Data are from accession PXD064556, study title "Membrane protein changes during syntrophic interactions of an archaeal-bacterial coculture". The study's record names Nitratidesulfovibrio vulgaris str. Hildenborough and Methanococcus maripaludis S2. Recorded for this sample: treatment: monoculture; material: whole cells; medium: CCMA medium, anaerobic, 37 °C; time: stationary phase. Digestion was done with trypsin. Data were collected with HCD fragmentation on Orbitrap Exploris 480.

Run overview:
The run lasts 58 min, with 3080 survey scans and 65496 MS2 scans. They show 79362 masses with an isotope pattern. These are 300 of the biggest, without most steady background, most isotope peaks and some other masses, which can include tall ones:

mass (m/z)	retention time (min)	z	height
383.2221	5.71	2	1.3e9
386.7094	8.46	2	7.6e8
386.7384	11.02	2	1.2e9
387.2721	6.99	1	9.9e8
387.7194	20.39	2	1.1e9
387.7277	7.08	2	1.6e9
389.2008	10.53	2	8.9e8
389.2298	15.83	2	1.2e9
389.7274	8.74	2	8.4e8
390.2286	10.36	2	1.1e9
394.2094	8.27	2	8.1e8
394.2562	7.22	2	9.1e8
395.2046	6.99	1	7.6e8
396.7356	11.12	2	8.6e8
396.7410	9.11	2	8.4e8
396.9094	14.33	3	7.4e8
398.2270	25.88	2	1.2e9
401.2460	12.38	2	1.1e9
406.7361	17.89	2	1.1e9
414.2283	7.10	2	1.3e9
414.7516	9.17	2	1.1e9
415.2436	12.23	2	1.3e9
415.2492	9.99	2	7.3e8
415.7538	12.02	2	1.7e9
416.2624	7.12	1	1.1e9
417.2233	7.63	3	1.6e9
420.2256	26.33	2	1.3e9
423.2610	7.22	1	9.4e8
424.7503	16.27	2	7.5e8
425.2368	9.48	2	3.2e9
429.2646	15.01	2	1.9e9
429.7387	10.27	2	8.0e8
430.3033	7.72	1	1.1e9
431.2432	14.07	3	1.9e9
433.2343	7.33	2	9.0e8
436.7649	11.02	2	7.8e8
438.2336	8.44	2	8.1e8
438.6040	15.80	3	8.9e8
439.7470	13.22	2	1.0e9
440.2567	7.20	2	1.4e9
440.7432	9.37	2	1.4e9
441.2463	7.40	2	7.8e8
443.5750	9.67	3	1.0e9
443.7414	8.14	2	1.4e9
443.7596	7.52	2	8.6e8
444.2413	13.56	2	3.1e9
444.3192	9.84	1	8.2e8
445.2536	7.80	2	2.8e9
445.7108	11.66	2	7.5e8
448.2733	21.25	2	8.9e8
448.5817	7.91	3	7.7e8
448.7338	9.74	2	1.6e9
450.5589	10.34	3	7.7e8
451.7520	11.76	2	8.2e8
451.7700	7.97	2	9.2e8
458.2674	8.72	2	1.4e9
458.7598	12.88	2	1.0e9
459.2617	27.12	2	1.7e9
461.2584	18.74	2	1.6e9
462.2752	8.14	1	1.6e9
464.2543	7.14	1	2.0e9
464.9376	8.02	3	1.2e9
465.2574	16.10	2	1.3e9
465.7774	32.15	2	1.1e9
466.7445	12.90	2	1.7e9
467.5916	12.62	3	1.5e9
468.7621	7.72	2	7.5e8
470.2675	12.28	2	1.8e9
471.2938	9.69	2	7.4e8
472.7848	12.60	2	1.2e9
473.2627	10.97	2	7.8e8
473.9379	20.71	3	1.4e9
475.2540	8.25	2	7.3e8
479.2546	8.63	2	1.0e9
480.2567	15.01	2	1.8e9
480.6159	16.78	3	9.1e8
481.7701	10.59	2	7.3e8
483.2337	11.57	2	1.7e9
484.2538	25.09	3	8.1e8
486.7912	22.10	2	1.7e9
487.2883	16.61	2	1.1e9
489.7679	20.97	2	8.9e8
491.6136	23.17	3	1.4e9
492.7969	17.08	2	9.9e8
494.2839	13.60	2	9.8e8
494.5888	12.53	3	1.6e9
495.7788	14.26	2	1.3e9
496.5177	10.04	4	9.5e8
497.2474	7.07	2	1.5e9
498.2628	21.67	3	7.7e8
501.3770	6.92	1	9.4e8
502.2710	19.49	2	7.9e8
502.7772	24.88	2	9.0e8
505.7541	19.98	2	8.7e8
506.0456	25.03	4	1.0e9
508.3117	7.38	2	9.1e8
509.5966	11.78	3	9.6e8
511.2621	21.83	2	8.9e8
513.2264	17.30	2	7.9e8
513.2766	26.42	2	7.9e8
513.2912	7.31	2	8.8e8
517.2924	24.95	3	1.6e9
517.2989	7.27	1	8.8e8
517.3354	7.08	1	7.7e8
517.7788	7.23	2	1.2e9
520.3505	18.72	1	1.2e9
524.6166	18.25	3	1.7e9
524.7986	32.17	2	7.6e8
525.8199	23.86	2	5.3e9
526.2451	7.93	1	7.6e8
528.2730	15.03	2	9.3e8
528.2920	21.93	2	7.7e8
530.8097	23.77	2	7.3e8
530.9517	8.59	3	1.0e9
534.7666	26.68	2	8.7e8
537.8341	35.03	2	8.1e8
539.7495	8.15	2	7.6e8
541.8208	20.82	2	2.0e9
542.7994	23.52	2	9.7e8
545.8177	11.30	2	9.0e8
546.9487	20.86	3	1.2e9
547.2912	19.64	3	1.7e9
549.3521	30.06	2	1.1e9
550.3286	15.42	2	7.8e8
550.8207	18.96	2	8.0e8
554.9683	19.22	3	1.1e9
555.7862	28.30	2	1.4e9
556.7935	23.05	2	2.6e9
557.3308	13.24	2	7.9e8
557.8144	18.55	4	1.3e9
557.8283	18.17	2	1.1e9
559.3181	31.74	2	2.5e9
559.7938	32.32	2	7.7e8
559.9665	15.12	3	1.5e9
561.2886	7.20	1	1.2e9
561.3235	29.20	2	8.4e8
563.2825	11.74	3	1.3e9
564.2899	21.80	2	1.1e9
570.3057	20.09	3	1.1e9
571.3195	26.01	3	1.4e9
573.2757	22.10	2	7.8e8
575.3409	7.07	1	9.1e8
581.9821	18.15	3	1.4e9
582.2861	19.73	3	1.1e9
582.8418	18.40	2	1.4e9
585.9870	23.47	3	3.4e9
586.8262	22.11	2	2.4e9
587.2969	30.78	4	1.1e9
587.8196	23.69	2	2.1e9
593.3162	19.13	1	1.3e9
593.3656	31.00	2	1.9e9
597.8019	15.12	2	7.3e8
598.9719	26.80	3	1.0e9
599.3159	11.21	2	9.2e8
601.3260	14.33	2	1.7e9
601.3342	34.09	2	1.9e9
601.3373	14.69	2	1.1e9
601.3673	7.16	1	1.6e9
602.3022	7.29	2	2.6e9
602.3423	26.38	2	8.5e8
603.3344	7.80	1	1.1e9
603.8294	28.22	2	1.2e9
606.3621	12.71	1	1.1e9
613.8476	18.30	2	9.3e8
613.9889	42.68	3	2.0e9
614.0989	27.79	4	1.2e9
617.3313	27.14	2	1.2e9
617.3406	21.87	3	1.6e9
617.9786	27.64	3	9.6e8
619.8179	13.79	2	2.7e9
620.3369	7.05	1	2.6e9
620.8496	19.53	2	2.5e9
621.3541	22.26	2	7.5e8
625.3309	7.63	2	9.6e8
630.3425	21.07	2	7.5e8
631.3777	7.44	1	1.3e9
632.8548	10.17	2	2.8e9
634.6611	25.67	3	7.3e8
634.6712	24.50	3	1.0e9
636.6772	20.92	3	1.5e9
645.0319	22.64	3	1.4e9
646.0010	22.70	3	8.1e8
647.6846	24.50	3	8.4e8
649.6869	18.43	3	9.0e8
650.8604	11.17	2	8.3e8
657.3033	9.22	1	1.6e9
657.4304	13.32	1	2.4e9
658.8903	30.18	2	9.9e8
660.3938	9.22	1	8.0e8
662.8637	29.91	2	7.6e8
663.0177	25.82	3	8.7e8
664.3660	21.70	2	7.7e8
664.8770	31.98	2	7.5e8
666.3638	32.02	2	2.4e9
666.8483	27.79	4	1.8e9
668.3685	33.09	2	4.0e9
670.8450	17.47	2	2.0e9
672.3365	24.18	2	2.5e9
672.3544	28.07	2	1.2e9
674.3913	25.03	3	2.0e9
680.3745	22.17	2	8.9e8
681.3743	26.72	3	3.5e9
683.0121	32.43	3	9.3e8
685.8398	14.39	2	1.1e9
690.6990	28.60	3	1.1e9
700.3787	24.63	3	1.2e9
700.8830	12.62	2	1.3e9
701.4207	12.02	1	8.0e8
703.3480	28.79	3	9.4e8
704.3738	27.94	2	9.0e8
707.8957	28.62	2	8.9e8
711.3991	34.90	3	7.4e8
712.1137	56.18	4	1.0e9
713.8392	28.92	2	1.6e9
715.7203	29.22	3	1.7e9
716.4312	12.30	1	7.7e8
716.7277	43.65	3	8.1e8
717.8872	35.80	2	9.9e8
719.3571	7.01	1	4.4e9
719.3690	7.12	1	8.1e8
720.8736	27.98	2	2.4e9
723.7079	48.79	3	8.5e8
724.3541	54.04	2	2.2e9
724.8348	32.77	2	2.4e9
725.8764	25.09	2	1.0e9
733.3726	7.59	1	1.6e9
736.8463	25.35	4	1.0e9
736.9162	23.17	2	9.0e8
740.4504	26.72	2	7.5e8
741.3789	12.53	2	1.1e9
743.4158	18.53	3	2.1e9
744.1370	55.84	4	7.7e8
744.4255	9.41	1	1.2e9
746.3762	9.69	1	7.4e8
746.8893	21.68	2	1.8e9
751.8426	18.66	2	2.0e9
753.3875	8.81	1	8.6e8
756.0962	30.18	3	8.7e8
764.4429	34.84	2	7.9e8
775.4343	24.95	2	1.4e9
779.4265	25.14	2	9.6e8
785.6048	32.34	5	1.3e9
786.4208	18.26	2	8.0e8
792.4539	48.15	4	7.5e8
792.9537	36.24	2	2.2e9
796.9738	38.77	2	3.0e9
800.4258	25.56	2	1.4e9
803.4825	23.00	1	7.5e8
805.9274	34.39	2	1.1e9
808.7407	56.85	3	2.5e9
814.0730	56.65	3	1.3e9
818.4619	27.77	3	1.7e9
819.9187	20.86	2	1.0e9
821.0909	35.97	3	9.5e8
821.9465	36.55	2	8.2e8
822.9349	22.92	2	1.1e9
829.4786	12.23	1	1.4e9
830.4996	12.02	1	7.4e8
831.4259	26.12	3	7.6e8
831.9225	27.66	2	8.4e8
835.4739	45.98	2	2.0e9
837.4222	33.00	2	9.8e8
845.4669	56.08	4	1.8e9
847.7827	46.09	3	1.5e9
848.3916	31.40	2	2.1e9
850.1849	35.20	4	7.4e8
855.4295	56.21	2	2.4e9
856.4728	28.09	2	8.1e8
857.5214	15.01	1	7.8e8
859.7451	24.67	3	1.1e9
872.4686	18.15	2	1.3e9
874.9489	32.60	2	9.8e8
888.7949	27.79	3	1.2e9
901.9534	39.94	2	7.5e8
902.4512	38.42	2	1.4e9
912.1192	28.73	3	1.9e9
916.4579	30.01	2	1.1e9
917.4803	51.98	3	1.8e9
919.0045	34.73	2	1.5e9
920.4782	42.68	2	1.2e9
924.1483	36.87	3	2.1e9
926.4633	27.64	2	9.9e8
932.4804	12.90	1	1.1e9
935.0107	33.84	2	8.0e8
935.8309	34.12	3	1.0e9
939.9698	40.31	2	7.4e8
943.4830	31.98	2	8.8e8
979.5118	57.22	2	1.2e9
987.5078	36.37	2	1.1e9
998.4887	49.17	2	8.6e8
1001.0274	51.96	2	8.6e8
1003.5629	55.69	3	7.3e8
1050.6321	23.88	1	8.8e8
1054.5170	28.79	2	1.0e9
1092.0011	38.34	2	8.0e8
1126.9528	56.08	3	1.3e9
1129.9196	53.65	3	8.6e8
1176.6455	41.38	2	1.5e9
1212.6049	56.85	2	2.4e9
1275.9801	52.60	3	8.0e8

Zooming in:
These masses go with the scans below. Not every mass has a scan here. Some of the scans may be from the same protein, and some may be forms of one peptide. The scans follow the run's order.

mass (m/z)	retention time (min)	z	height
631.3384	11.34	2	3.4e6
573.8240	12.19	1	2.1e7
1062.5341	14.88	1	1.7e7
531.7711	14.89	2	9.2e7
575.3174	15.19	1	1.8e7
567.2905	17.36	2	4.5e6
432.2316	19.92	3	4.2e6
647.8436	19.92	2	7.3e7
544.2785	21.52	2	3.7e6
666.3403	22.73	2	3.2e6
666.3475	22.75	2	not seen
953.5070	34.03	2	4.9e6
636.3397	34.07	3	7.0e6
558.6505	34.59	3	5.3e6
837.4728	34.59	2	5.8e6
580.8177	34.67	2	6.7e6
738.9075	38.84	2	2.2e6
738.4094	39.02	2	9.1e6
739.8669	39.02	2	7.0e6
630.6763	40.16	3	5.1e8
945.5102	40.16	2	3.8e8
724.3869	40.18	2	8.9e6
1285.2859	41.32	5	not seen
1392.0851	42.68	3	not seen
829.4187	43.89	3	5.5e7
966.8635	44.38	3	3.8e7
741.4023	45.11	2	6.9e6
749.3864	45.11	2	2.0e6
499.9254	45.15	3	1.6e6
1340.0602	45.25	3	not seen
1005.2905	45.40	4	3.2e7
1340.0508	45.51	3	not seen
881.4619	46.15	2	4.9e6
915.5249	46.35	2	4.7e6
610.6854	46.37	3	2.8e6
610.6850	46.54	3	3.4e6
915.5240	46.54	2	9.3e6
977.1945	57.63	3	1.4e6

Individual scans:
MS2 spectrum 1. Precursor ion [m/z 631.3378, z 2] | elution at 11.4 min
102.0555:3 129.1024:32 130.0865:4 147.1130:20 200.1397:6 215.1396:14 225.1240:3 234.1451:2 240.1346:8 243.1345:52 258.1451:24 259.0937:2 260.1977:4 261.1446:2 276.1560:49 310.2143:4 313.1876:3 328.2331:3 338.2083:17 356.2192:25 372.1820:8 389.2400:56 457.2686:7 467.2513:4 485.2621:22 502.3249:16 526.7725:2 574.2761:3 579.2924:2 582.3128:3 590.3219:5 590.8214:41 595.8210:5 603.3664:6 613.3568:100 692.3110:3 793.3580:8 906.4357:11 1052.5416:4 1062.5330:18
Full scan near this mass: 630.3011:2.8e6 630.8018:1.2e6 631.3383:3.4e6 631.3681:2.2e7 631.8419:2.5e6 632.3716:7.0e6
Ranking:
1. AKGVLTEDDVSK [90%]
Annotated peaks:
147.1130: y1
234.1451: y2
692.3110: y6
793.3580: y7
906.4357: y8
1062.5330: y10
595.8210: y11 2+
200.1397: b2
129.1024: y1-H2O
130.0865: y1-NH3
240.1346: b3-NH3
102.0555: imm(E)

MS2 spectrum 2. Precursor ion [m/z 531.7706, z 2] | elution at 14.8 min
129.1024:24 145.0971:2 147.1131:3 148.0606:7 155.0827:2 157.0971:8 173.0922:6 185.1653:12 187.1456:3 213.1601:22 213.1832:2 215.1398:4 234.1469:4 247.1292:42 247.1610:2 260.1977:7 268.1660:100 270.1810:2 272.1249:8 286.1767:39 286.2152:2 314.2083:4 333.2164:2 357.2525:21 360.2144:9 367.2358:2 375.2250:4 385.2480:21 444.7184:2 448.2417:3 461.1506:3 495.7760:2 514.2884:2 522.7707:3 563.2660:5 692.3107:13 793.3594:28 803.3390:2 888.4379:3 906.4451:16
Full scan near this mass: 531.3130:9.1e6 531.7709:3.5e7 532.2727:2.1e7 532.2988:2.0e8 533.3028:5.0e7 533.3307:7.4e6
Relative to scan 1, the neutral mass is about 199.13 Da lighter. The peaks in common include scan 1's y1, y2, y6, y7 and y8.
Ranking:
1. GVLTEDDVSK [99%]
Annotated peaks:
147.1131: y1
234.1469: y2
333.2164: y3
448.2417: y4
563.2660: y5
692.3107: y6
793.3594: y7
906.4451: y8
157.0971: b2
270.1810: b3
888.4379: y8-H2O
444.7184: y8-H2O 2+
129.1024: a2
522.7707: precursor-H2O 2+
314.2083: internal VLT
461.1506: internal TEDD

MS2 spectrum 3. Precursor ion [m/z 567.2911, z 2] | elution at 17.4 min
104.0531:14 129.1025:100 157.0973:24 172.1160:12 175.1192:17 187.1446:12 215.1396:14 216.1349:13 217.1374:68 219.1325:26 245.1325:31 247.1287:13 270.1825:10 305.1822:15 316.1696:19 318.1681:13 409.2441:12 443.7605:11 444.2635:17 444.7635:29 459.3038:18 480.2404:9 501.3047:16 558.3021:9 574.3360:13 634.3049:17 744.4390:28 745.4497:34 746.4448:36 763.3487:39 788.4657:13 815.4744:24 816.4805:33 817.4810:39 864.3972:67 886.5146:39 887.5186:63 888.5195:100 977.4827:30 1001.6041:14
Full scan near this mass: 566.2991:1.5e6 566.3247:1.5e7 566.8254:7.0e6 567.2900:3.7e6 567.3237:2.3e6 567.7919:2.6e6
Relative to scan 2, the neutral mass is about 71.04 Da heavier. Recurring here: that scan's b2 and b3. Shifted by that mass: scan 2's y2 to 305.1822 (y3 here), y5 to 634.3049 (y6 here), y6 to 763.3487 (y7 here), y7 to 864.3972 (y8 here), y8 to 977.4827 (y9 here).
Ranking:
1. GVLTEDDVSKA [99%]
Annotated peaks:
305.1822: y3
634.3049: y6
763.3487: y7
864.3972: y8
977.4827: y9
157.0973: b2
270.1825: b3
480.2404: y9-H2O 2+
129.1025: a2

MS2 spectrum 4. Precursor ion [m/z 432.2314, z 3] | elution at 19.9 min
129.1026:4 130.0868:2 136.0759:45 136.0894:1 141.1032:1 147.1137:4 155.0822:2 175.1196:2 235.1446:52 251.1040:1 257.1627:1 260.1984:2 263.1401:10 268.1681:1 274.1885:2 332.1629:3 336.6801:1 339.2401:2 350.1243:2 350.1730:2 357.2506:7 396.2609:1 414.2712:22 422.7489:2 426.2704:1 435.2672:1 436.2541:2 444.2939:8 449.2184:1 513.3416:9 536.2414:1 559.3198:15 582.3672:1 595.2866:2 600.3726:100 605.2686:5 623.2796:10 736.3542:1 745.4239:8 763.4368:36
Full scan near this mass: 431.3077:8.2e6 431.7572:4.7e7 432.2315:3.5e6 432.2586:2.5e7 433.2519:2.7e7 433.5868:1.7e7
Ranking:
1. RYESSIDGLVR [99%]
Annotated peaks:
175.1196: y1
274.1885: y2
444.2939: y4
559.3198: y5
449.2184: b3
536.2414: b4
623.2796: b5
736.3542: b6
257.1627: y2-NH3
605.2686: b5-H2O
595.2866: a5
136.0759: imm(Y)
Likely co-fragmented peptide: VYSVGPLK, 2+, precursor 431.76. Ions: y1 147.1137, y2 260.1984, b2 263.1401, b3 350.1730, y3 357.2506, y4 414.2712, y5 513.3416, y6 600.3726, y7 763.4368

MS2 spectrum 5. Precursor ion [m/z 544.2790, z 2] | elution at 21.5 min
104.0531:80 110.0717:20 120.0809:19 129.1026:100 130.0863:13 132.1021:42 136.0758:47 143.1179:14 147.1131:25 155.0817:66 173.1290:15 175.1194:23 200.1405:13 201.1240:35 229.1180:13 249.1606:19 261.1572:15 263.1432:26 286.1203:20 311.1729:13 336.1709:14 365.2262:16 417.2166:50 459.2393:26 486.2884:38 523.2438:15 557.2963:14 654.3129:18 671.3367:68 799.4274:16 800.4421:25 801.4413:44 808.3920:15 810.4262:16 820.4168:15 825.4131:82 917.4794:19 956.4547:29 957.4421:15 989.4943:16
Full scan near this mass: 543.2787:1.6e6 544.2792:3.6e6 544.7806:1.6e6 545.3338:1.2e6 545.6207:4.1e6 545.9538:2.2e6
Ranking:
1. AKEEVNPGML [99%]
Annotated peaks:
132.1021: y1
263.1432: y2
417.2166: y4
200.1405: b2
557.2963: b5
671.3367: b6
336.1709: b6 2+
825.4131: b8
956.4547: b9
311.1729: b3-H2O
654.3129: b6-NH3
808.3920: b8-NH3
286.1203: internal PGM
104.0531: imm(M)

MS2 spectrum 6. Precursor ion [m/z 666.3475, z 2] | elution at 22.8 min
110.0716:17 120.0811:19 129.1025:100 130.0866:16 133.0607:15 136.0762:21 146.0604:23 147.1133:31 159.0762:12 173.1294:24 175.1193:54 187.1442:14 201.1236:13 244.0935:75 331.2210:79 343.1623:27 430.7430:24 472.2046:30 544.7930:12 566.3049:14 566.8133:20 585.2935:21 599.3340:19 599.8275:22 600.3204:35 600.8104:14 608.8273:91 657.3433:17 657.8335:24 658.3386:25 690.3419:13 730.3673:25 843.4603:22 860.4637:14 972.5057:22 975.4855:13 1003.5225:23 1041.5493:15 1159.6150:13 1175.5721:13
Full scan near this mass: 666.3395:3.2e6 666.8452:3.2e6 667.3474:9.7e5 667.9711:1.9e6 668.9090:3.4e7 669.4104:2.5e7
Ranking:
1. DQVELMGIDRR [90%]
Annotated peaks:
175.1193: y1
331.2210: y2
430.7430: y7 2+
544.7930: y9 2+
608.8273: y10 2+
244.0935: b2
343.1623: b3
472.2046: b4
585.2935: b5
730.3673: y6-NH3
843.4603: y7-NH3
599.8275: y10-H2O 2+
600.3204: y10-NH3 2+
657.8335: precursor-NH3 2+
658.3386: precursor-NH3 2+ iso1

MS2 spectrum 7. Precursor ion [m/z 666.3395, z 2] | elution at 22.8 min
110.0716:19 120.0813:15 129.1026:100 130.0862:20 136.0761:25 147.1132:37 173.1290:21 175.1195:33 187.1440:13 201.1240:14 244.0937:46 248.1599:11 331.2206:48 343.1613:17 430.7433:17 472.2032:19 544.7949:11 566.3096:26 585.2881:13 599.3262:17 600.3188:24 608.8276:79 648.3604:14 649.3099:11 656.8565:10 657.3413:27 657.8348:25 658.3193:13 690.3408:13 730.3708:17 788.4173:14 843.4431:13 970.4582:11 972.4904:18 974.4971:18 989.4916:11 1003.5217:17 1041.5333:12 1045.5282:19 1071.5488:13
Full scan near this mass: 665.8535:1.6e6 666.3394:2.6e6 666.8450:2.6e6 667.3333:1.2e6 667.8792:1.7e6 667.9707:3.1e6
The same precursor as scan 6 and at about the same time. The peaks in common include scan 6's b3, b4, b5, y1, y2, y7 2+, y9 2+ and y10 2+.
Ranking:
1. DQVELMGIDRR [99%]
Annotated peaks:
175.1195: y1
331.2206: y2
430.7433: y7 2+
544.7949: y9 2+
608.8276: y10 2+
244.0937: b2
343.1613: b3
472.2032: b4
585.2881: b5
599.3262: y5-NH3
730.3708: y6-NH3
843.4431: y7-NH3
972.4904: y8-NH3
600.3188: y10-NH3 2+
657.3413: precursor-H2O 2+
657.8348: precursor-NH3 2+

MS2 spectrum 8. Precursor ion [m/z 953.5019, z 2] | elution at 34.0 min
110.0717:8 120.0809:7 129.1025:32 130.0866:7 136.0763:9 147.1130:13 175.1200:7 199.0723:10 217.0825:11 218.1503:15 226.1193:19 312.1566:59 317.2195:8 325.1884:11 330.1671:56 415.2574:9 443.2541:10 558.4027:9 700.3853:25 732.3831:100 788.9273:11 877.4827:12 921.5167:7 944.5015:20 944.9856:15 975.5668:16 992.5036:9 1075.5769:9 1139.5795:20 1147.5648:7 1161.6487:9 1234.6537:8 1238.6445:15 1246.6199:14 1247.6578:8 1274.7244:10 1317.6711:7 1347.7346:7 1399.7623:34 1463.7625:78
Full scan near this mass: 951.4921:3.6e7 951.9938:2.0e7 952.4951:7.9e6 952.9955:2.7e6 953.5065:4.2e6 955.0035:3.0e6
Ranking:
1. ESLLPQVFDM(ox)GDKLVAK [99%]
Annotated peaks:
147.1130: y1
218.1503: y2
317.2195: y3
558.4027: y5
877.4827: y8
992.5036: y9
1139.5795: y10
1238.6445: y11
1463.7625: y13
732.3831: y13 2+
788.9273: y14 2+
217.0825: b2
330.1671: b3
443.2541: b4
129.1025: y1-H2O
130.0866: y1-NH3
1075.5769: y10-CH4SO
1399.7623: y13-CH4SO
700.3853: y13-CH4SO 2+
199.0723: b2-H2O
312.1566: b3-H2O
415.2574: a4
944.5015: precursor-H2O 2+
944.9856: precursor-NH3 2+
226.1193: internal PQ
325.1884: internal PQV
120.0809: imm(F)

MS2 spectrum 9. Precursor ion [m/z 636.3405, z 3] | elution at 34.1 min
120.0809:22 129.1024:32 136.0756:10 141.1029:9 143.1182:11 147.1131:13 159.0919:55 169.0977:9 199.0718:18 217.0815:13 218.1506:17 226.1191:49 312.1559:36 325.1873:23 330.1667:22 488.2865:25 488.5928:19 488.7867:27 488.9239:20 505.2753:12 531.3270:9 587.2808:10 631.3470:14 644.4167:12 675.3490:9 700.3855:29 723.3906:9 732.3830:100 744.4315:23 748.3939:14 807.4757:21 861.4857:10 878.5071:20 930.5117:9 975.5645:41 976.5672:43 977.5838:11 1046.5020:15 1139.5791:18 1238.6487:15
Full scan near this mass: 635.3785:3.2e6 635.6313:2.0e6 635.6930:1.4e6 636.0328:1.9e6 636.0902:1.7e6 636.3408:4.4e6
Ranking:
1. ESLLPQVFDM(ox)GDKLVAK as its M+1 isotope [90%]
Annotated peaks:
147.1131: y1
218.1506: y2
1139.5791: y10
1238.6487: y11
732.3830: y13 2+
217.0815: b2
330.1667: b3
129.1024: y1-H2O
675.3490: y12-NH3 2+
700.3855: y13-CH4SO 2+
199.0718: b2-H2O
312.1559: b3-H2O
325.1873: internal PQV
587.2808: internal PQVFD
120.0809: imm(F)

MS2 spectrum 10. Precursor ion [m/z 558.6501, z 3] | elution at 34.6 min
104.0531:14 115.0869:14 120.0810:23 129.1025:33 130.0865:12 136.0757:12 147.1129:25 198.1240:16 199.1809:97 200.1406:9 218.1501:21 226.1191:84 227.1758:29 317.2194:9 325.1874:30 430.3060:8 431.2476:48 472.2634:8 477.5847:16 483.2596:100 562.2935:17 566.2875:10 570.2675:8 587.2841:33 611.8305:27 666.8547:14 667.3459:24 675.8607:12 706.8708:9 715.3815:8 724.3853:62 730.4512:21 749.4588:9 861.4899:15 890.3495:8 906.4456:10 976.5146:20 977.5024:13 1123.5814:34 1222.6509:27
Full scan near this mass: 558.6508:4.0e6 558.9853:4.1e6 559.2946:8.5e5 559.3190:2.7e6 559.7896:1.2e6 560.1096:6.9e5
Relative to scan 8, the neutral mass is about 232.06 Da lighter. Recurring here: scan 8's y1, y2 and y3.
Ranking:
1. LLPQVFDMGDKLVAK [99%]
Annotated peaks:
147.1129: y1
218.1501: y2
317.2194: y3
430.3060: y4
730.4512: y7
861.4899: y8
431.2476: y8 2+
976.5146: y9
1123.5814: y10
562.2935: y10 2+
1222.6509: y11
611.8305: y11 2+
675.8607: y12 2+
724.3853: y13 2+
483.2596: y13 3+
227.1758: b2
129.1025: y1-H2O
130.0865: y1-NH3
200.1406: y2-H2O
666.8547: y12-H2O 2+
667.3459: y12-NH3 2+
715.3815: y13-H2O 2+
199.1809: a2
198.1240: internal PQ-CO
226.1191: internal PQ
325.1874: internal PQV
587.2841: internal PQVFD
104.0531: imm(M)
120.0810: imm(F)

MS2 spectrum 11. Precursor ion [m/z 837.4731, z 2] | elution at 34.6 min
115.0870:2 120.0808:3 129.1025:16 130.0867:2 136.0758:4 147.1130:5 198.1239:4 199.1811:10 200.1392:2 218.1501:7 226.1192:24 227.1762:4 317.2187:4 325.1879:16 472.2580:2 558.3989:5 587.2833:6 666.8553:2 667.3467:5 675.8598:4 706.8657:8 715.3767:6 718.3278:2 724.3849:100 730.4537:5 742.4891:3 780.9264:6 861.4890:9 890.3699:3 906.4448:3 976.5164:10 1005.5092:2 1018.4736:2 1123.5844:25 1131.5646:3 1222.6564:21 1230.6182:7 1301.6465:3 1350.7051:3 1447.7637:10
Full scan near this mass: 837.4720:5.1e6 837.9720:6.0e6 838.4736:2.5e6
Same neutral mass as scan 10, in a different charge state and at about the same time. Recurring here: that scan's y3, y7, y8, y9, y10, y11, y12 2+ and y13 2+.
Ranking:
1. LLPQVFDMGDKLVAK [99%]
Annotated peaks:
147.1130: y1
218.1501: y2
317.2187: y3
558.3989: y5
730.4537: y7
861.4890: y8
976.5164: y9
1123.5844: y10
1222.6564: y11
1350.7051: y12
675.8598: y12 2+
1447.7637: y13
724.3849: y13 2+
780.9264: y14 2+
227.1762: b2
129.1025: y1-H2O
130.0867: y1-NH3
200.1392: y2-H2O
666.8553: y12-H2O 2+
667.3467: y12-NH3 2+
715.3767: y13-H2O 2+
199.1811: a2
198.1239: internal PQ-CO
226.1192: internal PQ
325.1879: internal PQV
472.2580: internal PQVF
587.2833: internal PQVFD
718.3278: internal PQVFDM
120.0808: imm(F)

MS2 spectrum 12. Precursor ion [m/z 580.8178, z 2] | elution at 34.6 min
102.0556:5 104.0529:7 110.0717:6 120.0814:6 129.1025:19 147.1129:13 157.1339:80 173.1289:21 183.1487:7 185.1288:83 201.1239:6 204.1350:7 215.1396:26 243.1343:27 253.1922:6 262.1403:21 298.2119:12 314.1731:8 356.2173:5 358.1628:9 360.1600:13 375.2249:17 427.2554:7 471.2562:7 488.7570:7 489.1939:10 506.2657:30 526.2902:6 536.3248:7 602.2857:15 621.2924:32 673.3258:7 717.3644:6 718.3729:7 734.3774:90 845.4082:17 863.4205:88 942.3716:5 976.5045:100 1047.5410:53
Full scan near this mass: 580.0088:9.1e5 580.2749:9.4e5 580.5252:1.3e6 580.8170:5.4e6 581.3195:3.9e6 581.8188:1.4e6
Ranking:
1. LALELDMIDK [99%]
Annotated peaks:
147.1129: y1
262.1403: y2
375.2249: y3
506.2657: y4
621.2924: y5
734.3774: y6
863.4205: y7
976.5045: y8
488.7570: y8 2+
1047.5410: y9
185.1288: b2
298.2119: b3
427.2554: b4
129.1025: y1-H2O
845.4082: y7-H2O
157.1339: a2
215.1396: internal LE-CO
243.1343: internal LE
314.1731: internal ALE
356.2173: internal LEL
358.1628: internal ELD
360.1600: internal LDM
102.0556: imm(E)
104.0529: imm(M)

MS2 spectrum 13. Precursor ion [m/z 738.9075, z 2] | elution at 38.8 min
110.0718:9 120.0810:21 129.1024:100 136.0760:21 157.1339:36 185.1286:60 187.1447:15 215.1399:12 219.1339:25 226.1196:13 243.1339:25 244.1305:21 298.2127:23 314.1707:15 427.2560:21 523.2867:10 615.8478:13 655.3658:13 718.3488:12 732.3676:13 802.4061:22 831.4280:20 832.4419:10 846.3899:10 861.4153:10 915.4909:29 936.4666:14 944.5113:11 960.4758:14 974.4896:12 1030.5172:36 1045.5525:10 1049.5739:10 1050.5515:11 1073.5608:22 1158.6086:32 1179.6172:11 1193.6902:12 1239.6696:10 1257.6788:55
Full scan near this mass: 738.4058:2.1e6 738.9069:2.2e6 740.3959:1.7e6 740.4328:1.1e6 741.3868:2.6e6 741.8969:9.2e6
Ranking:
1. LALELDM(ox)IDKVIS as its M+1 isotope [99%]
Annotated peaks:
219.1339: y2
936.4666: y8
185.1286: b2
298.2127: b3
427.2560: b4
655.3658: b6
802.4061: b7
915.4909: b8
1030.5172: b9
1158.6086: b10
1257.6788: b11
1239.6696: b11-H2O
157.1339: a2
215.1399: internal LE-CO
243.1339: internal LE
244.1305: internal DK
314.1707: internal ALE

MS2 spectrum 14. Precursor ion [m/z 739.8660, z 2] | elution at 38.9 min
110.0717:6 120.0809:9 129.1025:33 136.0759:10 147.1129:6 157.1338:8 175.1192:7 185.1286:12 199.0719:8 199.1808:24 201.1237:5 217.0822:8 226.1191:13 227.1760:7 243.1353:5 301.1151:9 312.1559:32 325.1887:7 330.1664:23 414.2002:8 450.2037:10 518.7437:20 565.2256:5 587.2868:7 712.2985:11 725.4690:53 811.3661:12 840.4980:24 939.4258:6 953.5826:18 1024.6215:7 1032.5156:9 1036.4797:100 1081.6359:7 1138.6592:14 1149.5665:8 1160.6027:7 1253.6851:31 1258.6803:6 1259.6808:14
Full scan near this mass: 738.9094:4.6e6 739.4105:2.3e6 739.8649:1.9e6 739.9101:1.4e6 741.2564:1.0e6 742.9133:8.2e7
Compared with scan 8, this peptide measures about 427.27 Da lighter. The peaks in common include that scan's b2, b3 and y1. Moved by the same mass: scan 8's y8 to 450.2037 (y4 here), y9 to 565.2256 (y5 here), y10 to 712.2985 (y6 here), y11 to 811.3661 (y7 here), y13 to 1036.4797 (y9 here).
Ranking:
1. ESLLPQVFDMGDK [99%]
Annotated peaks:
147.1129: y1
450.2037: y4
565.2256: y5
712.2985: y6
811.3661: y7
939.4258: y8
1036.4797: y9
518.7437: y9 2+
1149.5665: y10
217.0822: b2
330.1664: b3
129.1025: y1-H2O
199.0719: b2-H2O
312.1559: b3-H2O
199.1808: internal LL-CO
201.1237: internal SL
226.1191: internal PQ
227.1760: internal LL
325.1887: internal PQV
587.2868: internal PQVFD
120.0809: imm(F)

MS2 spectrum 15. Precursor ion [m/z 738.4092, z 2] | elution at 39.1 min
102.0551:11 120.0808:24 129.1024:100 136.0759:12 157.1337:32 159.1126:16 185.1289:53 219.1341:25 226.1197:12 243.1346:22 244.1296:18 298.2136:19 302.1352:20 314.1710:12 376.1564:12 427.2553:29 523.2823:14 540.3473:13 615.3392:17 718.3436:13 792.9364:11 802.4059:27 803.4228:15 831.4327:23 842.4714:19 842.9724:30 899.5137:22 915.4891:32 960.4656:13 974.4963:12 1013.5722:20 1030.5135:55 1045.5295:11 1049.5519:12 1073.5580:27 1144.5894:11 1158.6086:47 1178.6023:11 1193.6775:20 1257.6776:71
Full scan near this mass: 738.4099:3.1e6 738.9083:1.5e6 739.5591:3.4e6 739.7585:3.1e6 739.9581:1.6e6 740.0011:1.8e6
Relative to scan 12, the neutral mass is about 315.18 Da heavier. The peaks in common include that scan's b2, b3 and b4. Shifted by that mass: scan 12's y6 to 1049.5519 (y9 here), y7 to 1178.6023 (y10 here).
Ranking:
1. LALELDM(ox)IDKVIS [99%]
Annotated peaks:
219.1341: y2
1049.5519: y9
1178.6023: y10
185.1289: b2
298.2136: b3
427.2553: b4
802.4059: b7
915.4891: b8
1030.5135: b9
1158.6086: b10
1257.6776: b11
1193.6775: b11-CH4SO
157.1337: a2
243.1346: internal LE
244.1296: internal DK
314.1710: internal ALE
376.1564: internal LDM(ox)
102.0551: imm(E)

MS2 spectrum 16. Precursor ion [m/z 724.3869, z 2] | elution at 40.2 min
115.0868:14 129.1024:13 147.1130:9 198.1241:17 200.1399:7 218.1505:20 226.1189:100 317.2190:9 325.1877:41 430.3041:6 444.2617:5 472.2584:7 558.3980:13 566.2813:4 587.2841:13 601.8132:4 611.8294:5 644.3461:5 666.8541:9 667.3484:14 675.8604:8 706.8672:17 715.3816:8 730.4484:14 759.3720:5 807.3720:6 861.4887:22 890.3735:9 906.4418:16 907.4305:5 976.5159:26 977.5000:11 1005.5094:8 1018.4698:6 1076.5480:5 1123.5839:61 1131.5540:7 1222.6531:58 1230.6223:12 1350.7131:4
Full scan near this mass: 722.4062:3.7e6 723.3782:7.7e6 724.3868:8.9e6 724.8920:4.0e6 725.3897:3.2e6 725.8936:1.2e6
Relative to scan 10, this peptide measures about 226.17 Da lighter. Shared peaks include that scan's y4, y7, y8, y9, y10, y11, y11 2+ and y12 2+.
Ranking:
1. PQVFDMGDKLVAK [99%]
Annotated peaks:
147.1130: y1
218.1505: y2
317.2190: y3
430.3041: y4
558.3980: y5
730.4484: y7
861.4887: y8
976.5159: y9
1123.5839: y10
1222.6531: y11
611.8294: y11 2+
1350.7131: y12
675.8604: y12 2+
226.1189: b2
325.1877: b3
472.2584: b4
587.2841: b5
890.3735: b8
1018.4698: b9
1131.5540: b10
566.2813: b10 2+
1230.6223: b11
129.1024: y1-H2O
200.1399: y2-H2O
666.8541: y12-H2O 2+
667.3484: y12-NH3 2+
198.1241: a2
444.2617: a4
715.3816: precursor-H2O 2+

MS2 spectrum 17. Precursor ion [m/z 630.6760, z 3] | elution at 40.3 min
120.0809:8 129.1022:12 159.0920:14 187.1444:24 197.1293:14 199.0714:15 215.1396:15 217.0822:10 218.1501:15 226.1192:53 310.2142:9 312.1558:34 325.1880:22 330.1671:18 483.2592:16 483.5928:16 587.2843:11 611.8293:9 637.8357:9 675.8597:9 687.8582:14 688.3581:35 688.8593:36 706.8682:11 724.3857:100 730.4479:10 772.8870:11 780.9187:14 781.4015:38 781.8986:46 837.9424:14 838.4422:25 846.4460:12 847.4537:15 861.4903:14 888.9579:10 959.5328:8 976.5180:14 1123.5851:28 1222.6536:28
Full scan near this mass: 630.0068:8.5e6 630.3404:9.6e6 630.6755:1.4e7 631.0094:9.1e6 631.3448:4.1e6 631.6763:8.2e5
Compared with scan 8, the neutral mass is about 15.98 Da lighter. The peaks in common include scan 8's b2, b3 and y2. Moved by the same mass, divided by the ion's charge: that scan's y8 to 861.4903, y9 to 976.5180, y10 to 1123.5851, y11 to 1222.6536, y13 2+ to 724.3857.
Ranking:
1. ESLLPQVFDMGDKLVAK [99%]
Annotated peaks:
218.1501: y2
730.4479: y7
861.4903: y8
976.5180: y9
1123.5851: y10
1222.6536: y11
611.8293: y11 2+
675.8597: y12 2+
724.3857: y13 2+
217.0822: b2
330.1671: b3
129.1022: y1-H2O
199.0714: b2-H2O
312.1558: b3-H2O
325.1880: internal PQV
587.2843: internal PQVFD
120.0809: imm(F)

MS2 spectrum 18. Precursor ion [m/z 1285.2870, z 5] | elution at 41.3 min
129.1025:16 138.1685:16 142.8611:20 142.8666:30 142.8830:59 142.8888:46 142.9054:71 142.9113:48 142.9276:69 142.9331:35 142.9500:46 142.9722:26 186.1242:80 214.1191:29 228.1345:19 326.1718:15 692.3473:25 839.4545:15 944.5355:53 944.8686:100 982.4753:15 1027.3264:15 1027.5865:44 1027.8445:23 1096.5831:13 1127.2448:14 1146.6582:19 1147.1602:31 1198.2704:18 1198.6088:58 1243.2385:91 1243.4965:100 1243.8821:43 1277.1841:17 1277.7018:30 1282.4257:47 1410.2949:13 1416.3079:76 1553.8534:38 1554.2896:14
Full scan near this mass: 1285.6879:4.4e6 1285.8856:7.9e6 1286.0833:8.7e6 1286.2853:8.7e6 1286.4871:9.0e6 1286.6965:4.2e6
Ranking: unknown

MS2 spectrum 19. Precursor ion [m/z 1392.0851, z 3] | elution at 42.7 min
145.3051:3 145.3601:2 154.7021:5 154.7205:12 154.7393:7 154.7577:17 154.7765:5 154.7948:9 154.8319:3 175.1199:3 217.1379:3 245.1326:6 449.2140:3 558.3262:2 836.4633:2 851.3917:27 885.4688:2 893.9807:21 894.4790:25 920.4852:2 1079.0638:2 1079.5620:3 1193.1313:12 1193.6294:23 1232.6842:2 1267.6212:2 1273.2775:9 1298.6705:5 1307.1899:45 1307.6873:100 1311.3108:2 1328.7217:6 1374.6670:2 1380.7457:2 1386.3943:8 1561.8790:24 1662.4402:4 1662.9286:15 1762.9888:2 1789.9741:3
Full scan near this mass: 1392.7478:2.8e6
Ranking:
1. RYESSIDGLVRVPAKDQLELDIDPSYVITGNFPVVIR [90%]
Annotated peaks:
175.1199: y1
558.3262: y10 2+
1561.8790: y14
1789.9741: y16
1662.4402: y30 2+
449.2140: b3
851.3917: b7
836.4633: b15 2+
893.9807: b16 2+
1079.0638: b19 2+
1193.1313: b21 2+
1307.1899: b23 2+
1307.6873: y23-NH3 2+
885.4688: b16-NH3 2+
1298.6705: b23-NH3 2+
1386.3943: precursor-NH3 3+
894.4790: b16 2+ iso1
1079.5620: b19 2+ iso1
1193.6294: b21 2+ iso1

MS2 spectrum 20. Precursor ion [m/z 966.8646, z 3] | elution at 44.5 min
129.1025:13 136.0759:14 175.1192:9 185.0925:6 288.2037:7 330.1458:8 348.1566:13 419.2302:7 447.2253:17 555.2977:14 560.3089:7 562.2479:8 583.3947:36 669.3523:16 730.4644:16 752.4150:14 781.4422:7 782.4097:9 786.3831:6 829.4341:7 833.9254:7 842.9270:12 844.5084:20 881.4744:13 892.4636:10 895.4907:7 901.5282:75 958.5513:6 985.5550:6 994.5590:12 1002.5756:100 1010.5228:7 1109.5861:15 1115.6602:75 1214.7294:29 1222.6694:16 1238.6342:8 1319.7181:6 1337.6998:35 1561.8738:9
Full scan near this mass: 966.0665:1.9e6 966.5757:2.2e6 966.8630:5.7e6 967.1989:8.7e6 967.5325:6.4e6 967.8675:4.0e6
Compared with scan 19, this peptide measures about 1275.66 Da lighter. The peaks in common include scan 19's y1 and y14. Moved by the same mass, divided by the ion's charge: that scan's b21 2+ to 555.2977 (b10 2+ here), b23 2+ to 669.3523 (b12 2+ here).
Ranking:
1. VPAKDQLELDIDPSYVITGNFPVVIR [99%]
Annotated peaks:
175.1192: y1
288.2037: y2
583.3947: y5
730.4644: y6
844.5084: y7
901.5282: y8
1002.5756: y9
1115.6602: y10
1214.7294: y11
1561.8738: y14
781.4422: y14 2+
895.4907: y16 2+
881.4744: b8
994.5590: b9
1109.5861: b10
555.2977: b10 2+
1222.6694: b11
1337.6998: b12
669.3523: b12 2+
842.9270: b15 2+
892.4636: b16 2+
985.5550: y9-NH3
833.9254: b15-H2O 2+
185.0925: internal PS
330.1458: internal PSY-H2O
348.1566: internal PSY
447.2253: internal PSYV
560.3089: internal PSYVI
136.0759: imm(Y)

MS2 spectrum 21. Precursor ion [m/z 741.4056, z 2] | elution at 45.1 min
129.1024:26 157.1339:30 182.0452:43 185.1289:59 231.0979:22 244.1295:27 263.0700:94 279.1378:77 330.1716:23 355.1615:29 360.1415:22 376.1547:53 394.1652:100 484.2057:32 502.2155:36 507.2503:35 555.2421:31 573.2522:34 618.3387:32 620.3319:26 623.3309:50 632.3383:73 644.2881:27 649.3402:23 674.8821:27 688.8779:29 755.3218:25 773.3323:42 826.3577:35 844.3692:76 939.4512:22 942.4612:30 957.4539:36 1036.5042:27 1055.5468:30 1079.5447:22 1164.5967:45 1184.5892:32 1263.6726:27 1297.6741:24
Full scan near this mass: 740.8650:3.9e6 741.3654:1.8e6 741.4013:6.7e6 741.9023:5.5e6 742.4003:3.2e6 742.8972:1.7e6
Against scan 15, the neutral mass is about 5.99 Da heavier. The peaks in common include that scan's b2. Moved by the same mass: scan 15's b9 to 1036.5042, b10 to 1164.5967, b11 to 1263.6726, y9 to 1055.5468, y10 to 1184.5892.
Ranking:
1. LALELDMIDKVIS + a sodium ion in place of a proton (+21.982 Da) (site open) [90%]
Annotated peaks:
942.4612: y8
1055.5468: y9
1184.5892: y10
1297.6741: y11
649.3402: y11 2+
185.1289: b2
1036.5042: b9
1164.5967: b10
1263.6726: b11
632.3383: b11 2+
688.8779: b12 2+
623.3309: b11-H2O 2+
157.1339: a2

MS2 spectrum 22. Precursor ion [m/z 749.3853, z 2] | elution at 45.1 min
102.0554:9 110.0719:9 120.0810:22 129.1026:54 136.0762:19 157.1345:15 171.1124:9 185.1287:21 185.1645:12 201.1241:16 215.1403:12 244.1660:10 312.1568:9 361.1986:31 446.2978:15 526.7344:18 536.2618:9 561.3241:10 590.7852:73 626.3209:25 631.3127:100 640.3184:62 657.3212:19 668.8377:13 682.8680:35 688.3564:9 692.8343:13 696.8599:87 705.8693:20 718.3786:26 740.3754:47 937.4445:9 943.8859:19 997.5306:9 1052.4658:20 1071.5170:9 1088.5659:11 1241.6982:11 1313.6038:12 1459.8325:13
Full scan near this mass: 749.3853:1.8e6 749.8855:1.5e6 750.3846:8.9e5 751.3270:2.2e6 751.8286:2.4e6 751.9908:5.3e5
Against scan 21, this peptide measures about 15.96 Da heavier. Shared peaks include that scan's b2. Shifted by that mass, divided by the ion's charge: scan 21's b9 to 1052.4658, b11 2+ to 640.3184, b12 2+ to 696.8599, y9 to 1071.5170, y11 2+ to 657.3212.
Ranking:
1. LALELDMIDKVIS with a calcium ion in place of two protons (+37.947 Da); the site is not settled [90%]
Annotated peaks:
446.2978: y4
561.3241: y5
1071.5170: y9
536.2618: y9 2+
657.3212: y11 2+
692.8343: y12 2+
185.1287: b2
937.4445: b8
1052.4658: b9
590.7852: b10 2+
640.3184: b11 2+
696.8599: b12 2+
201.1241: y2-H2O
631.3127: b11-H2O 2+
157.1345: a2
740.3754: precursor-H2O 2+
102.0554: imm(E)

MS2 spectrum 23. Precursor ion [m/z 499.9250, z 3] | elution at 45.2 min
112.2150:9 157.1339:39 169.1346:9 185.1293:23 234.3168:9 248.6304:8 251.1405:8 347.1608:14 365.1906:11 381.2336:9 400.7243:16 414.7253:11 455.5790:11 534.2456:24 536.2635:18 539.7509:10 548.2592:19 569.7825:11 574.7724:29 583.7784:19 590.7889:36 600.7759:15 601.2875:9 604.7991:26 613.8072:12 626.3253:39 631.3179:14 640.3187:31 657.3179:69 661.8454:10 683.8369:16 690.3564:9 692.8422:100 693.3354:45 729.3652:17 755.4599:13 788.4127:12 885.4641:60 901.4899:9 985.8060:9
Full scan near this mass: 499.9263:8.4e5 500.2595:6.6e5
The same neutral mass as scan 22, at another charge and at about the same time. The peaks in common include that scan's b2, b10 2+, b11 2+, y9 2+, y11 2+ and y12 2+.
Ranking:
1. LALELDMIDKVIS and a calcium ion in place of two protons (+37.947 Da), position not fixed by the fragments [90%]
Annotated peaks:
536.2635: y9 2+
600.7759: y10 2+
657.3179: y11 2+
692.8422: y12 2+
185.1293: b2
590.7889: b10 2+
640.3187: b11 2+
788.4127: y7-NH3
683.8369: y12-H2O 2+
631.3179: b11-H2O 2+
157.1339: a2

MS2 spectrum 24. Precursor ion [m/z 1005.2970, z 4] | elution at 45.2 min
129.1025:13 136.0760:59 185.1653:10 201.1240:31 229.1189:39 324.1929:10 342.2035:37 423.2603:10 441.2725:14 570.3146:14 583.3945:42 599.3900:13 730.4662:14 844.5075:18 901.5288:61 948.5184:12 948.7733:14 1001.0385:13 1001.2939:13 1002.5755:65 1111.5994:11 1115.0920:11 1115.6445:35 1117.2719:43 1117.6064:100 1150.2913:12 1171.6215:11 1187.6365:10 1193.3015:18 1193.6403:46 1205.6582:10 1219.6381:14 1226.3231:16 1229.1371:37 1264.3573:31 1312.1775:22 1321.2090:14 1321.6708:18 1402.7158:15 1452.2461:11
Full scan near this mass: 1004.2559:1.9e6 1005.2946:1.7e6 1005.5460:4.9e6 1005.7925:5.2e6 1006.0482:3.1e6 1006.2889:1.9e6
Compared with scan 20, this peptide measures about 1119.59 Da heavier. The peaks in common include that scan's y5, y6, y7, y8 and y9. Moved by the same mass, divided by the ion's charge: scan 20's b12 2+ to 1229.1371 (b22 2+ here), b15 2+ to 1402.7158 (b25 2+ here), b16 2+ to 1452.2461 (b26 2+ here).
Ranking:
1. YESSIDGLVRVPAKDQLELDIDPSYVITGNFPVVIR [90%]
Annotated peaks:
583.3945: y5
730.4662: y6
844.5075: y7
901.5288: y8
1002.5755: y9
1219.6381: b11
1171.6215: b21 2+
1229.1371: b22 2+
1402.7158: b25 2+
1452.2461: b26 2+
1312.1775: b24-H2O 2+
1001.0385: precursor-NH3 4+
201.1240: internal SI
229.1189: internal ID
342.2035: internal LDI
136.0760: imm(Y)
1001.2939: precursor-NH3 4+ iso1

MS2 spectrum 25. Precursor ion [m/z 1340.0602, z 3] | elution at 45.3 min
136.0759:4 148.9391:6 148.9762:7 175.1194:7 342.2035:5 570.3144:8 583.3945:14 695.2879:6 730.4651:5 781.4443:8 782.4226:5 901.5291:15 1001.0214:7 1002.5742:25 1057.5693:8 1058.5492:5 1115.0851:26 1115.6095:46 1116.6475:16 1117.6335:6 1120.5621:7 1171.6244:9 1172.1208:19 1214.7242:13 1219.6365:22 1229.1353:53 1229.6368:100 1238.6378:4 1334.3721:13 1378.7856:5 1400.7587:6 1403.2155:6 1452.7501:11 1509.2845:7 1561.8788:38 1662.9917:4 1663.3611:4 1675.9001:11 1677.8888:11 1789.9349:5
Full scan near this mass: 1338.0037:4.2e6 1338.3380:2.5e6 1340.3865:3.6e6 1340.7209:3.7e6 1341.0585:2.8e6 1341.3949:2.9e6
The same neutral mass as scan 24, at another charge and at about the same time. Shared peaks include scan 24's b11, b21 2+, b22 2+, y5, y6, y8 and y9.
Ranking:
1. YESSIDGLVRVPAKDQLELDIDPSYVITGNFPVVIR [90%]
Annotated peaks:
175.1194: y1
583.3945: y5
730.4651: y6
901.5291: y8
1002.5742: y9
1214.7242: y11
1561.8788: y14
781.4443: y14 2+
695.2879: b6
1120.5621: b10
1219.6365: b11
1001.0214: b18 2+
1057.5693: b19 2+
1115.0851: b20 2+
1171.6244: b21 2+
1229.1353: b22 2+
1334.3721: precursor-NH3 3+
342.2035: internal LDI
136.0759: imm(Y)
1172.1208: b21 2+ iso1
1229.6368: b22 2+ iso1

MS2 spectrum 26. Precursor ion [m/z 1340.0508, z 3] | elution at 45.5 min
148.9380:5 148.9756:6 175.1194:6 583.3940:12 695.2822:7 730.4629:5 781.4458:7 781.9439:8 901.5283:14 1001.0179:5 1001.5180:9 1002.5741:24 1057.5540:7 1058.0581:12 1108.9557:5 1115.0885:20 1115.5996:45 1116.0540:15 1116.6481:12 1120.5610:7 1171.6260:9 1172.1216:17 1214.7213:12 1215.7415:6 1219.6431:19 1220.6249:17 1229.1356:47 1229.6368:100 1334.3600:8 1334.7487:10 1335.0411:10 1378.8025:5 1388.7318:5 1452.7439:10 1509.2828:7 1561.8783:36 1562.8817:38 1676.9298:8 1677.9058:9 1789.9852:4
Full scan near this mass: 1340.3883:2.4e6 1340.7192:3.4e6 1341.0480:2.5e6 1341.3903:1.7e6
The same precursor as scan 25 and at about the same time. Recurring here: scan 25's y1, y5, y6, y8, y9, y11, y14 and y14 2+.
Ranking:
1. YESSIDGLVRVPAKDQLELDIDPSYVITGNFPVVIR [90%]
Annotated peaks:
175.1194: y1
583.3940: y5
730.4629: y6
901.5283: y8
1002.5741: y9
1214.7213: y11
1561.8783: y14
781.4458: y14 2+
1676.9298: y15
1789.9852: y16
695.2822: b6
1120.5610: b10
1219.6431: b11
1001.0179: b18 2+
1057.5540: b19 2+
1115.0885: b20 2+
1171.6260: b21 2+
1229.1356: b22 2+
1220.6249: b22-NH3 2+
1334.3600: precursor-NH3 3+
781.9439: y14 2+ iso1
1001.5180: b18 2+ iso1
1058.0581: b19 2+ iso1
1115.5996: b20 2+ iso1
1172.1216: b21 2+ iso1
1229.6368: b22 2+ iso1
1562.8817: y14 iso1

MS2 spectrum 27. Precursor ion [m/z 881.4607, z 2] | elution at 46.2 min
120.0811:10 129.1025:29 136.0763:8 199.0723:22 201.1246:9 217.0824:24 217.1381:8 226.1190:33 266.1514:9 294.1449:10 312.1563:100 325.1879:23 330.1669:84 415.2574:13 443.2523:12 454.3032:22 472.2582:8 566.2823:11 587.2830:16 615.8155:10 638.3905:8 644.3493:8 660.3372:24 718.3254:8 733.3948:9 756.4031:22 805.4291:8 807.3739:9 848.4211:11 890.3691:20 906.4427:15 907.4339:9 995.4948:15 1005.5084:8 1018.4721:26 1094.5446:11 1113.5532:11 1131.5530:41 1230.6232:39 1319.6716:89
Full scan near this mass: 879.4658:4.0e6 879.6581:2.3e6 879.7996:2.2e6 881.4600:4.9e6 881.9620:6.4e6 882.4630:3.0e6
Against scan 17, this peptide measures about 128.10 Da lighter. The peaks in common include scan 17's b2 and b3. Shifted by that mass, divided by the ion's charge: scan 17's y8 to 733.3948 (y7 here), y9 to 848.4211 (y8 here), y10 to 995.4948 (y9 here), y13 2+ to 660.3372 (y12 2+ here).
Ranking:
1. ESLLPQVFDMGDKLVA [90%]
Annotated peaks:
733.3948: y7
848.4211: y8
995.4948: y9
1319.6716: y12
660.3372: y12 2+
217.0824: b2
330.1669: b3
443.2523: b4
199.0723: b2-H2O
312.1563: b3-H2O
415.2574: a4
201.1246: internal SL
226.1190: internal PQ
325.1879: internal PQV
472.2582: internal PQVF
587.2830: internal PQVFD
718.3254: internal PQVFDM
120.0811: imm(F)

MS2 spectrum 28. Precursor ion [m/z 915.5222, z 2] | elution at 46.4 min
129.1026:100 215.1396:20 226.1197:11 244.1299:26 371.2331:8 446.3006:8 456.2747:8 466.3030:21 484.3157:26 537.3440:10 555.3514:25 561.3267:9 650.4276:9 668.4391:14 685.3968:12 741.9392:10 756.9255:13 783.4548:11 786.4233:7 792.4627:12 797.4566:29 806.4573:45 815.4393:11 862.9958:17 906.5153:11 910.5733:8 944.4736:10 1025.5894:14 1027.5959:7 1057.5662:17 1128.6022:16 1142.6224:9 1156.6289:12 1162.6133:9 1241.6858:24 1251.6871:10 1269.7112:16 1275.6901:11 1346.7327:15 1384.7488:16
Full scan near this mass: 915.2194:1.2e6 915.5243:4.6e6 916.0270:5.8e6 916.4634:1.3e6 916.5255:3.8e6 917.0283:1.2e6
Against scan 22, the neutral mass is about 332.27 Da heavier. The peaks in common include scan 22's y4 and y5. Shifted by that mass, divided by the ion's charge: scan 22's b8 to 1269.7112 (b11 here), b9 to 1384.7488 (b12 here), b10 2+ to 756.9255 (b13 2+ here), b11 2+ to 806.4573 (b14 2+ here), b12 2+ to 862.9958 (b15 2+ here).
Ranking:
1. EIKLALELDMIDKVIS [99%]
Annotated peaks:
446.3006: y4
561.3267: y5
1162.6133: y10
1275.6901: y11
1346.7327: y12
371.2331: b3
484.3157: b4
555.3514: b5
668.4391: b6
910.5733: b8
1025.5894: b9
1156.6289: b10
1269.7112: b11
1384.7488: b12
756.9255: b13 2+
806.4573: b14 2+
862.9958: b15 2+
466.3030: b4-H2O
537.3440: b5-H2O
650.4276: b6-H2O
1251.6871: b11-H2O
797.4566: b14-H2O 2+
215.1396: a2
906.5153: precursor-H2O 2+
244.1299: internal DK

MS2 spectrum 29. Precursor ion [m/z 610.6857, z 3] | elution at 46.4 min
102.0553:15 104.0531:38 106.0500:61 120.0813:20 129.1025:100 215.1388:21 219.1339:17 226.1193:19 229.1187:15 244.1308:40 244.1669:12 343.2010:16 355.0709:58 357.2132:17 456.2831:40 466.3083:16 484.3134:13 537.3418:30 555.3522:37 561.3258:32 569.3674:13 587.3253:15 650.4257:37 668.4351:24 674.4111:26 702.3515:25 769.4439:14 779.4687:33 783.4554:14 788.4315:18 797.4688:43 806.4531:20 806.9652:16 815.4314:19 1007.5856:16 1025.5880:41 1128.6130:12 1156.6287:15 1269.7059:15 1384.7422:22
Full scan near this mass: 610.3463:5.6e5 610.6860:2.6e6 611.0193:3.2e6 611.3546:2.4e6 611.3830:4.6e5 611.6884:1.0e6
The same neutral mass as scan 28, in a different charge state and at about the same time. The peaks in common include scan 28's b5, b6, b9, b10, b11, b12, b14 2+ and y5.
Ranking:
1. EIKLALELDMIDKVIS [99%]
Annotated peaks:
106.0500: y1
219.1339: y2
561.3258: y5
674.4111: y6
484.3134: b4
555.3522: b5
668.4351: b6
1025.5880: b9
1156.6287: b10
1269.7059: b11
1384.7422: b12
806.4531: b14 2+
537.3418: b5-H2O
650.4257: b6-H2O
779.4687: b7-H2O
1007.5856: b9-H2O
102.0553: a1
215.1388: a2
229.1187: internal LD
244.1308: internal DK
357.2132: internal IDK
456.2831: internal IDKV
104.0531: imm(M)

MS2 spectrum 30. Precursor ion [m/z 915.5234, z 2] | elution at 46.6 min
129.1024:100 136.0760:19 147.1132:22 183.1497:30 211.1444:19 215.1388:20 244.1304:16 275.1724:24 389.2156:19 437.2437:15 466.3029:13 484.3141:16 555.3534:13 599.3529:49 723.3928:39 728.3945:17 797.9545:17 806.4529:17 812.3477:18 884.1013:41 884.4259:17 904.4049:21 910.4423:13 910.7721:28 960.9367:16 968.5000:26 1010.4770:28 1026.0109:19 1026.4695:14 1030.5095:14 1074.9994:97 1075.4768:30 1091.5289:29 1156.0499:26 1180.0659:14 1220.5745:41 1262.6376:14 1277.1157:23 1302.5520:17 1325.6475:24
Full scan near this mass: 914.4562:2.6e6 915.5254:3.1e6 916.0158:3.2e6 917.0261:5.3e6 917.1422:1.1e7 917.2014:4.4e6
The same precursor as scan 28 and at about the same time. The peaks in common include scan 28's b4, b5 and b14 2+.
Ranking:
1. EIKLALELDMIDKVIS [60%]
Annotated peaks:
484.3141: b4
555.3534: b5
806.4529: b14 2+
466.3029: b4-H2O
797.9545: b14-NH3 2+
215.1388: a2

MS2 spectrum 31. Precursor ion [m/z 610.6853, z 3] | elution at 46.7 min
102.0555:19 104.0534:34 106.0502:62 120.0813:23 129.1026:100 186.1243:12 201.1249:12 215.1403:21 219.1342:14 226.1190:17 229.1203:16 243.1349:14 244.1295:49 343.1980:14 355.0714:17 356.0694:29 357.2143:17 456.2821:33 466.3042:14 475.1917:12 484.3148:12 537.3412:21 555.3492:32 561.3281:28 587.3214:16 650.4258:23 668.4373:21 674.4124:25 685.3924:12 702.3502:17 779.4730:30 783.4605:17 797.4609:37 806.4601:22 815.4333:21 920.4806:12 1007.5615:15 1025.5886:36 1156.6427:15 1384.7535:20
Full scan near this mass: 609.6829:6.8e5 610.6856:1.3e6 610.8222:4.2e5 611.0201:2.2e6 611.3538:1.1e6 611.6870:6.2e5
The same precursor as scan 29 and at about the same time. The peaks in common include that scan's b9, b10, b12, b14 2+, y1, y2, y5 and y6.
Ranking:
1. EIKLALELDMIDKVIS [99%]
Annotated peaks:
106.0502: y1
219.1342: y2
561.3281: y5
674.4124: y6
920.4806: y8
243.1349: b2
484.3148: b4
555.3492: b5
668.4373: b6
1025.5886: b9
1156.6427: b10
1384.7535: b12
806.4601: b14 2+
201.1249: y2-H2O
466.3042: b4-H2O
537.3412: b5-H2O
650.4258: b6-H2O
779.4730: b7-H2O
102.0555: a1
215.1403: a2
229.1203: internal LD
244.1295: internal DK
343.1980: internal DKV
357.2143: internal IDK
456.2821: internal IDKV
104.0534: imm(M)

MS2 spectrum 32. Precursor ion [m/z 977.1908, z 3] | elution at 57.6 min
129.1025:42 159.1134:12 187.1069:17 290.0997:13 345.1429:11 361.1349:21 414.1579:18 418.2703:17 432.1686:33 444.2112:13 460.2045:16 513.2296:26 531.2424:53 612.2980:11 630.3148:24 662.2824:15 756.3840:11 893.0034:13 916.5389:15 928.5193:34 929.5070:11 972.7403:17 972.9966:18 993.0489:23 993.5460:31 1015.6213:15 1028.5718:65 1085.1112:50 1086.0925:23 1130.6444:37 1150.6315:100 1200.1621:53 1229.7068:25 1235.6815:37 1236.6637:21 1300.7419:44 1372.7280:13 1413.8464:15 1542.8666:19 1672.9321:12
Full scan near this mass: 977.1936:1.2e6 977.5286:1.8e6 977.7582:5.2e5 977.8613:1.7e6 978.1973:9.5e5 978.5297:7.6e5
Ranking:
1. VSSDAAVMLAEALEEIAVDVAKEAVSLAK [75%]
Annotated peaks:
418.2703: y4
916.5389: y9
1015.6213: y10
1130.6444: y11
1229.7068: y12
1300.7419: y13
1413.8464: y14
1542.8666: y15
893.0034: y17 2+
928.5193: y18 2+
993.0489: y19 2+
1028.5718: y20 2+
1085.1112: y21 2+
1150.6315: y22 2+
1200.1621: y23 2+
1235.6815: y24 2+
187.1069: b2
460.2045: b5
531.2424: b6
630.3148: b7
129.1025: y1-H2O
513.2296: b6-H2O
612.2980: b7-H2O
159.1134: a2
290.0997: internal SSD
345.1429: internal SDAA
361.1349: internal SSDA
993.5460: y19 2+ iso1

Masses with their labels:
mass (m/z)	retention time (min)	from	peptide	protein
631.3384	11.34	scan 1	AKGVLTEDDVSK	purP
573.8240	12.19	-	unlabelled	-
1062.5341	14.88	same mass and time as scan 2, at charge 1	GVLTEDDVSK	purP
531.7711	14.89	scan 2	GVLTEDDVSK	purP
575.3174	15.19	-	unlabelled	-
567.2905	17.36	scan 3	GVLTEDDVSKA	purP
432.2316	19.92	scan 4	RYESSIDGLVR	purP
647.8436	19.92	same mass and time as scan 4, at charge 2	RYESSIDGLVR	purP
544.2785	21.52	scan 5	AKEEVNPGML	purP
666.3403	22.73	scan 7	DQVELMGIDRR	purP
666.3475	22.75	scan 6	DQVELMGIDRR	purP
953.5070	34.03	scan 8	ESLLPQVFDM(ox)GDKLVAK	purP
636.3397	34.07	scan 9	ESLLPQVFDM(ox)GDKLVAK as its M+1 isotope	purP
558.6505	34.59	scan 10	LLPQVFDMGDKLVAK	purP
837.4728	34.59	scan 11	LLPQVFDMGDKLVAK	purP
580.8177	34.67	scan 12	LALELDMIDK	purP
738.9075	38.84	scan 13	LALELDM(ox)IDKVIS as its M+1 isotope	purP
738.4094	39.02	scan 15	LALELDM(ox)IDKVIS	purP
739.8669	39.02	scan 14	ESLLPQVFDMGDK	purP
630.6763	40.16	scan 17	ESLLPQVFDMGDKLVAK	purP
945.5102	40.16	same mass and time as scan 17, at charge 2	ESLLPQVFDMGDKLVAK	purP
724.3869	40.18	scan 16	PQVFDMGDKLVAK	purP
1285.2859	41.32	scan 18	unlabelled	-
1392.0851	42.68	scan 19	RYESSIDGLVRVPAKDQLELDIDPSYVITGNFPVVIR	purP
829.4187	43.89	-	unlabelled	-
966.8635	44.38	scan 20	VPAKDQLELDIDPSYVITGNFPVVIR	purP
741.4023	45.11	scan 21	LALELDMIDKVIS plus a sodium ion in place of a proton (+21.982 Da), site not determined	purP
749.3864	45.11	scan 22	LALELDMIDKVIS with a calcium ion in place of two protons (+37.947 Da) (unlocalised)	purP
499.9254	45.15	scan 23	LALELDMIDKVIS with a calcium ion in place of two protons (+37.947 Da) (unlocalised)	purP
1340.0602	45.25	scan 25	YESSIDGLVRVPAKDQLELDIDPSYVITGNFPVVIR	purP
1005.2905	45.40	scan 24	YESSIDGLVRVPAKDQLELDIDPSYVITGNFPVVIR	purP
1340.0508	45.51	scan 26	YESSIDGLVRVPAKDQLELDIDPSYVITGNFPVVIR	purP
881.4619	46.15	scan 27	ESLLPQVFDMGDKLVA	purP
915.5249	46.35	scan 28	EIKLALELDMIDKVIS	purP
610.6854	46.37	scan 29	EIKLALELDMIDKVIS	purP
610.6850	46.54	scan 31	EIKLALELDMIDKVIS	purP
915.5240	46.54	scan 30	EIKLALELDMIDKVIS (uncertain)	purP, if the peptide is right
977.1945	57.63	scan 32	VSSDAAVMLAEALEEIAVDVAKEAVSLAK (uncertain)	-

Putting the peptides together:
- Scans 1, 2, 3, 4, 5, 6, 7, 8, 9, 10, 11, 12, 13, 14, 15, 16, 17, 19, 20, 21, 22, 23, 24, 25, 26, 27, 28, 29 and 31: 17 peptides of 5-formaminoimidazole-4-carboxamide-1-(beta)-D-ribofuranosyl 5'-monophosphate synthetase (purP, Q6LXH8). These scans cover residues 184-196, 218-291 and 346-361 of its 361 residues. Scan 30 may belong here too.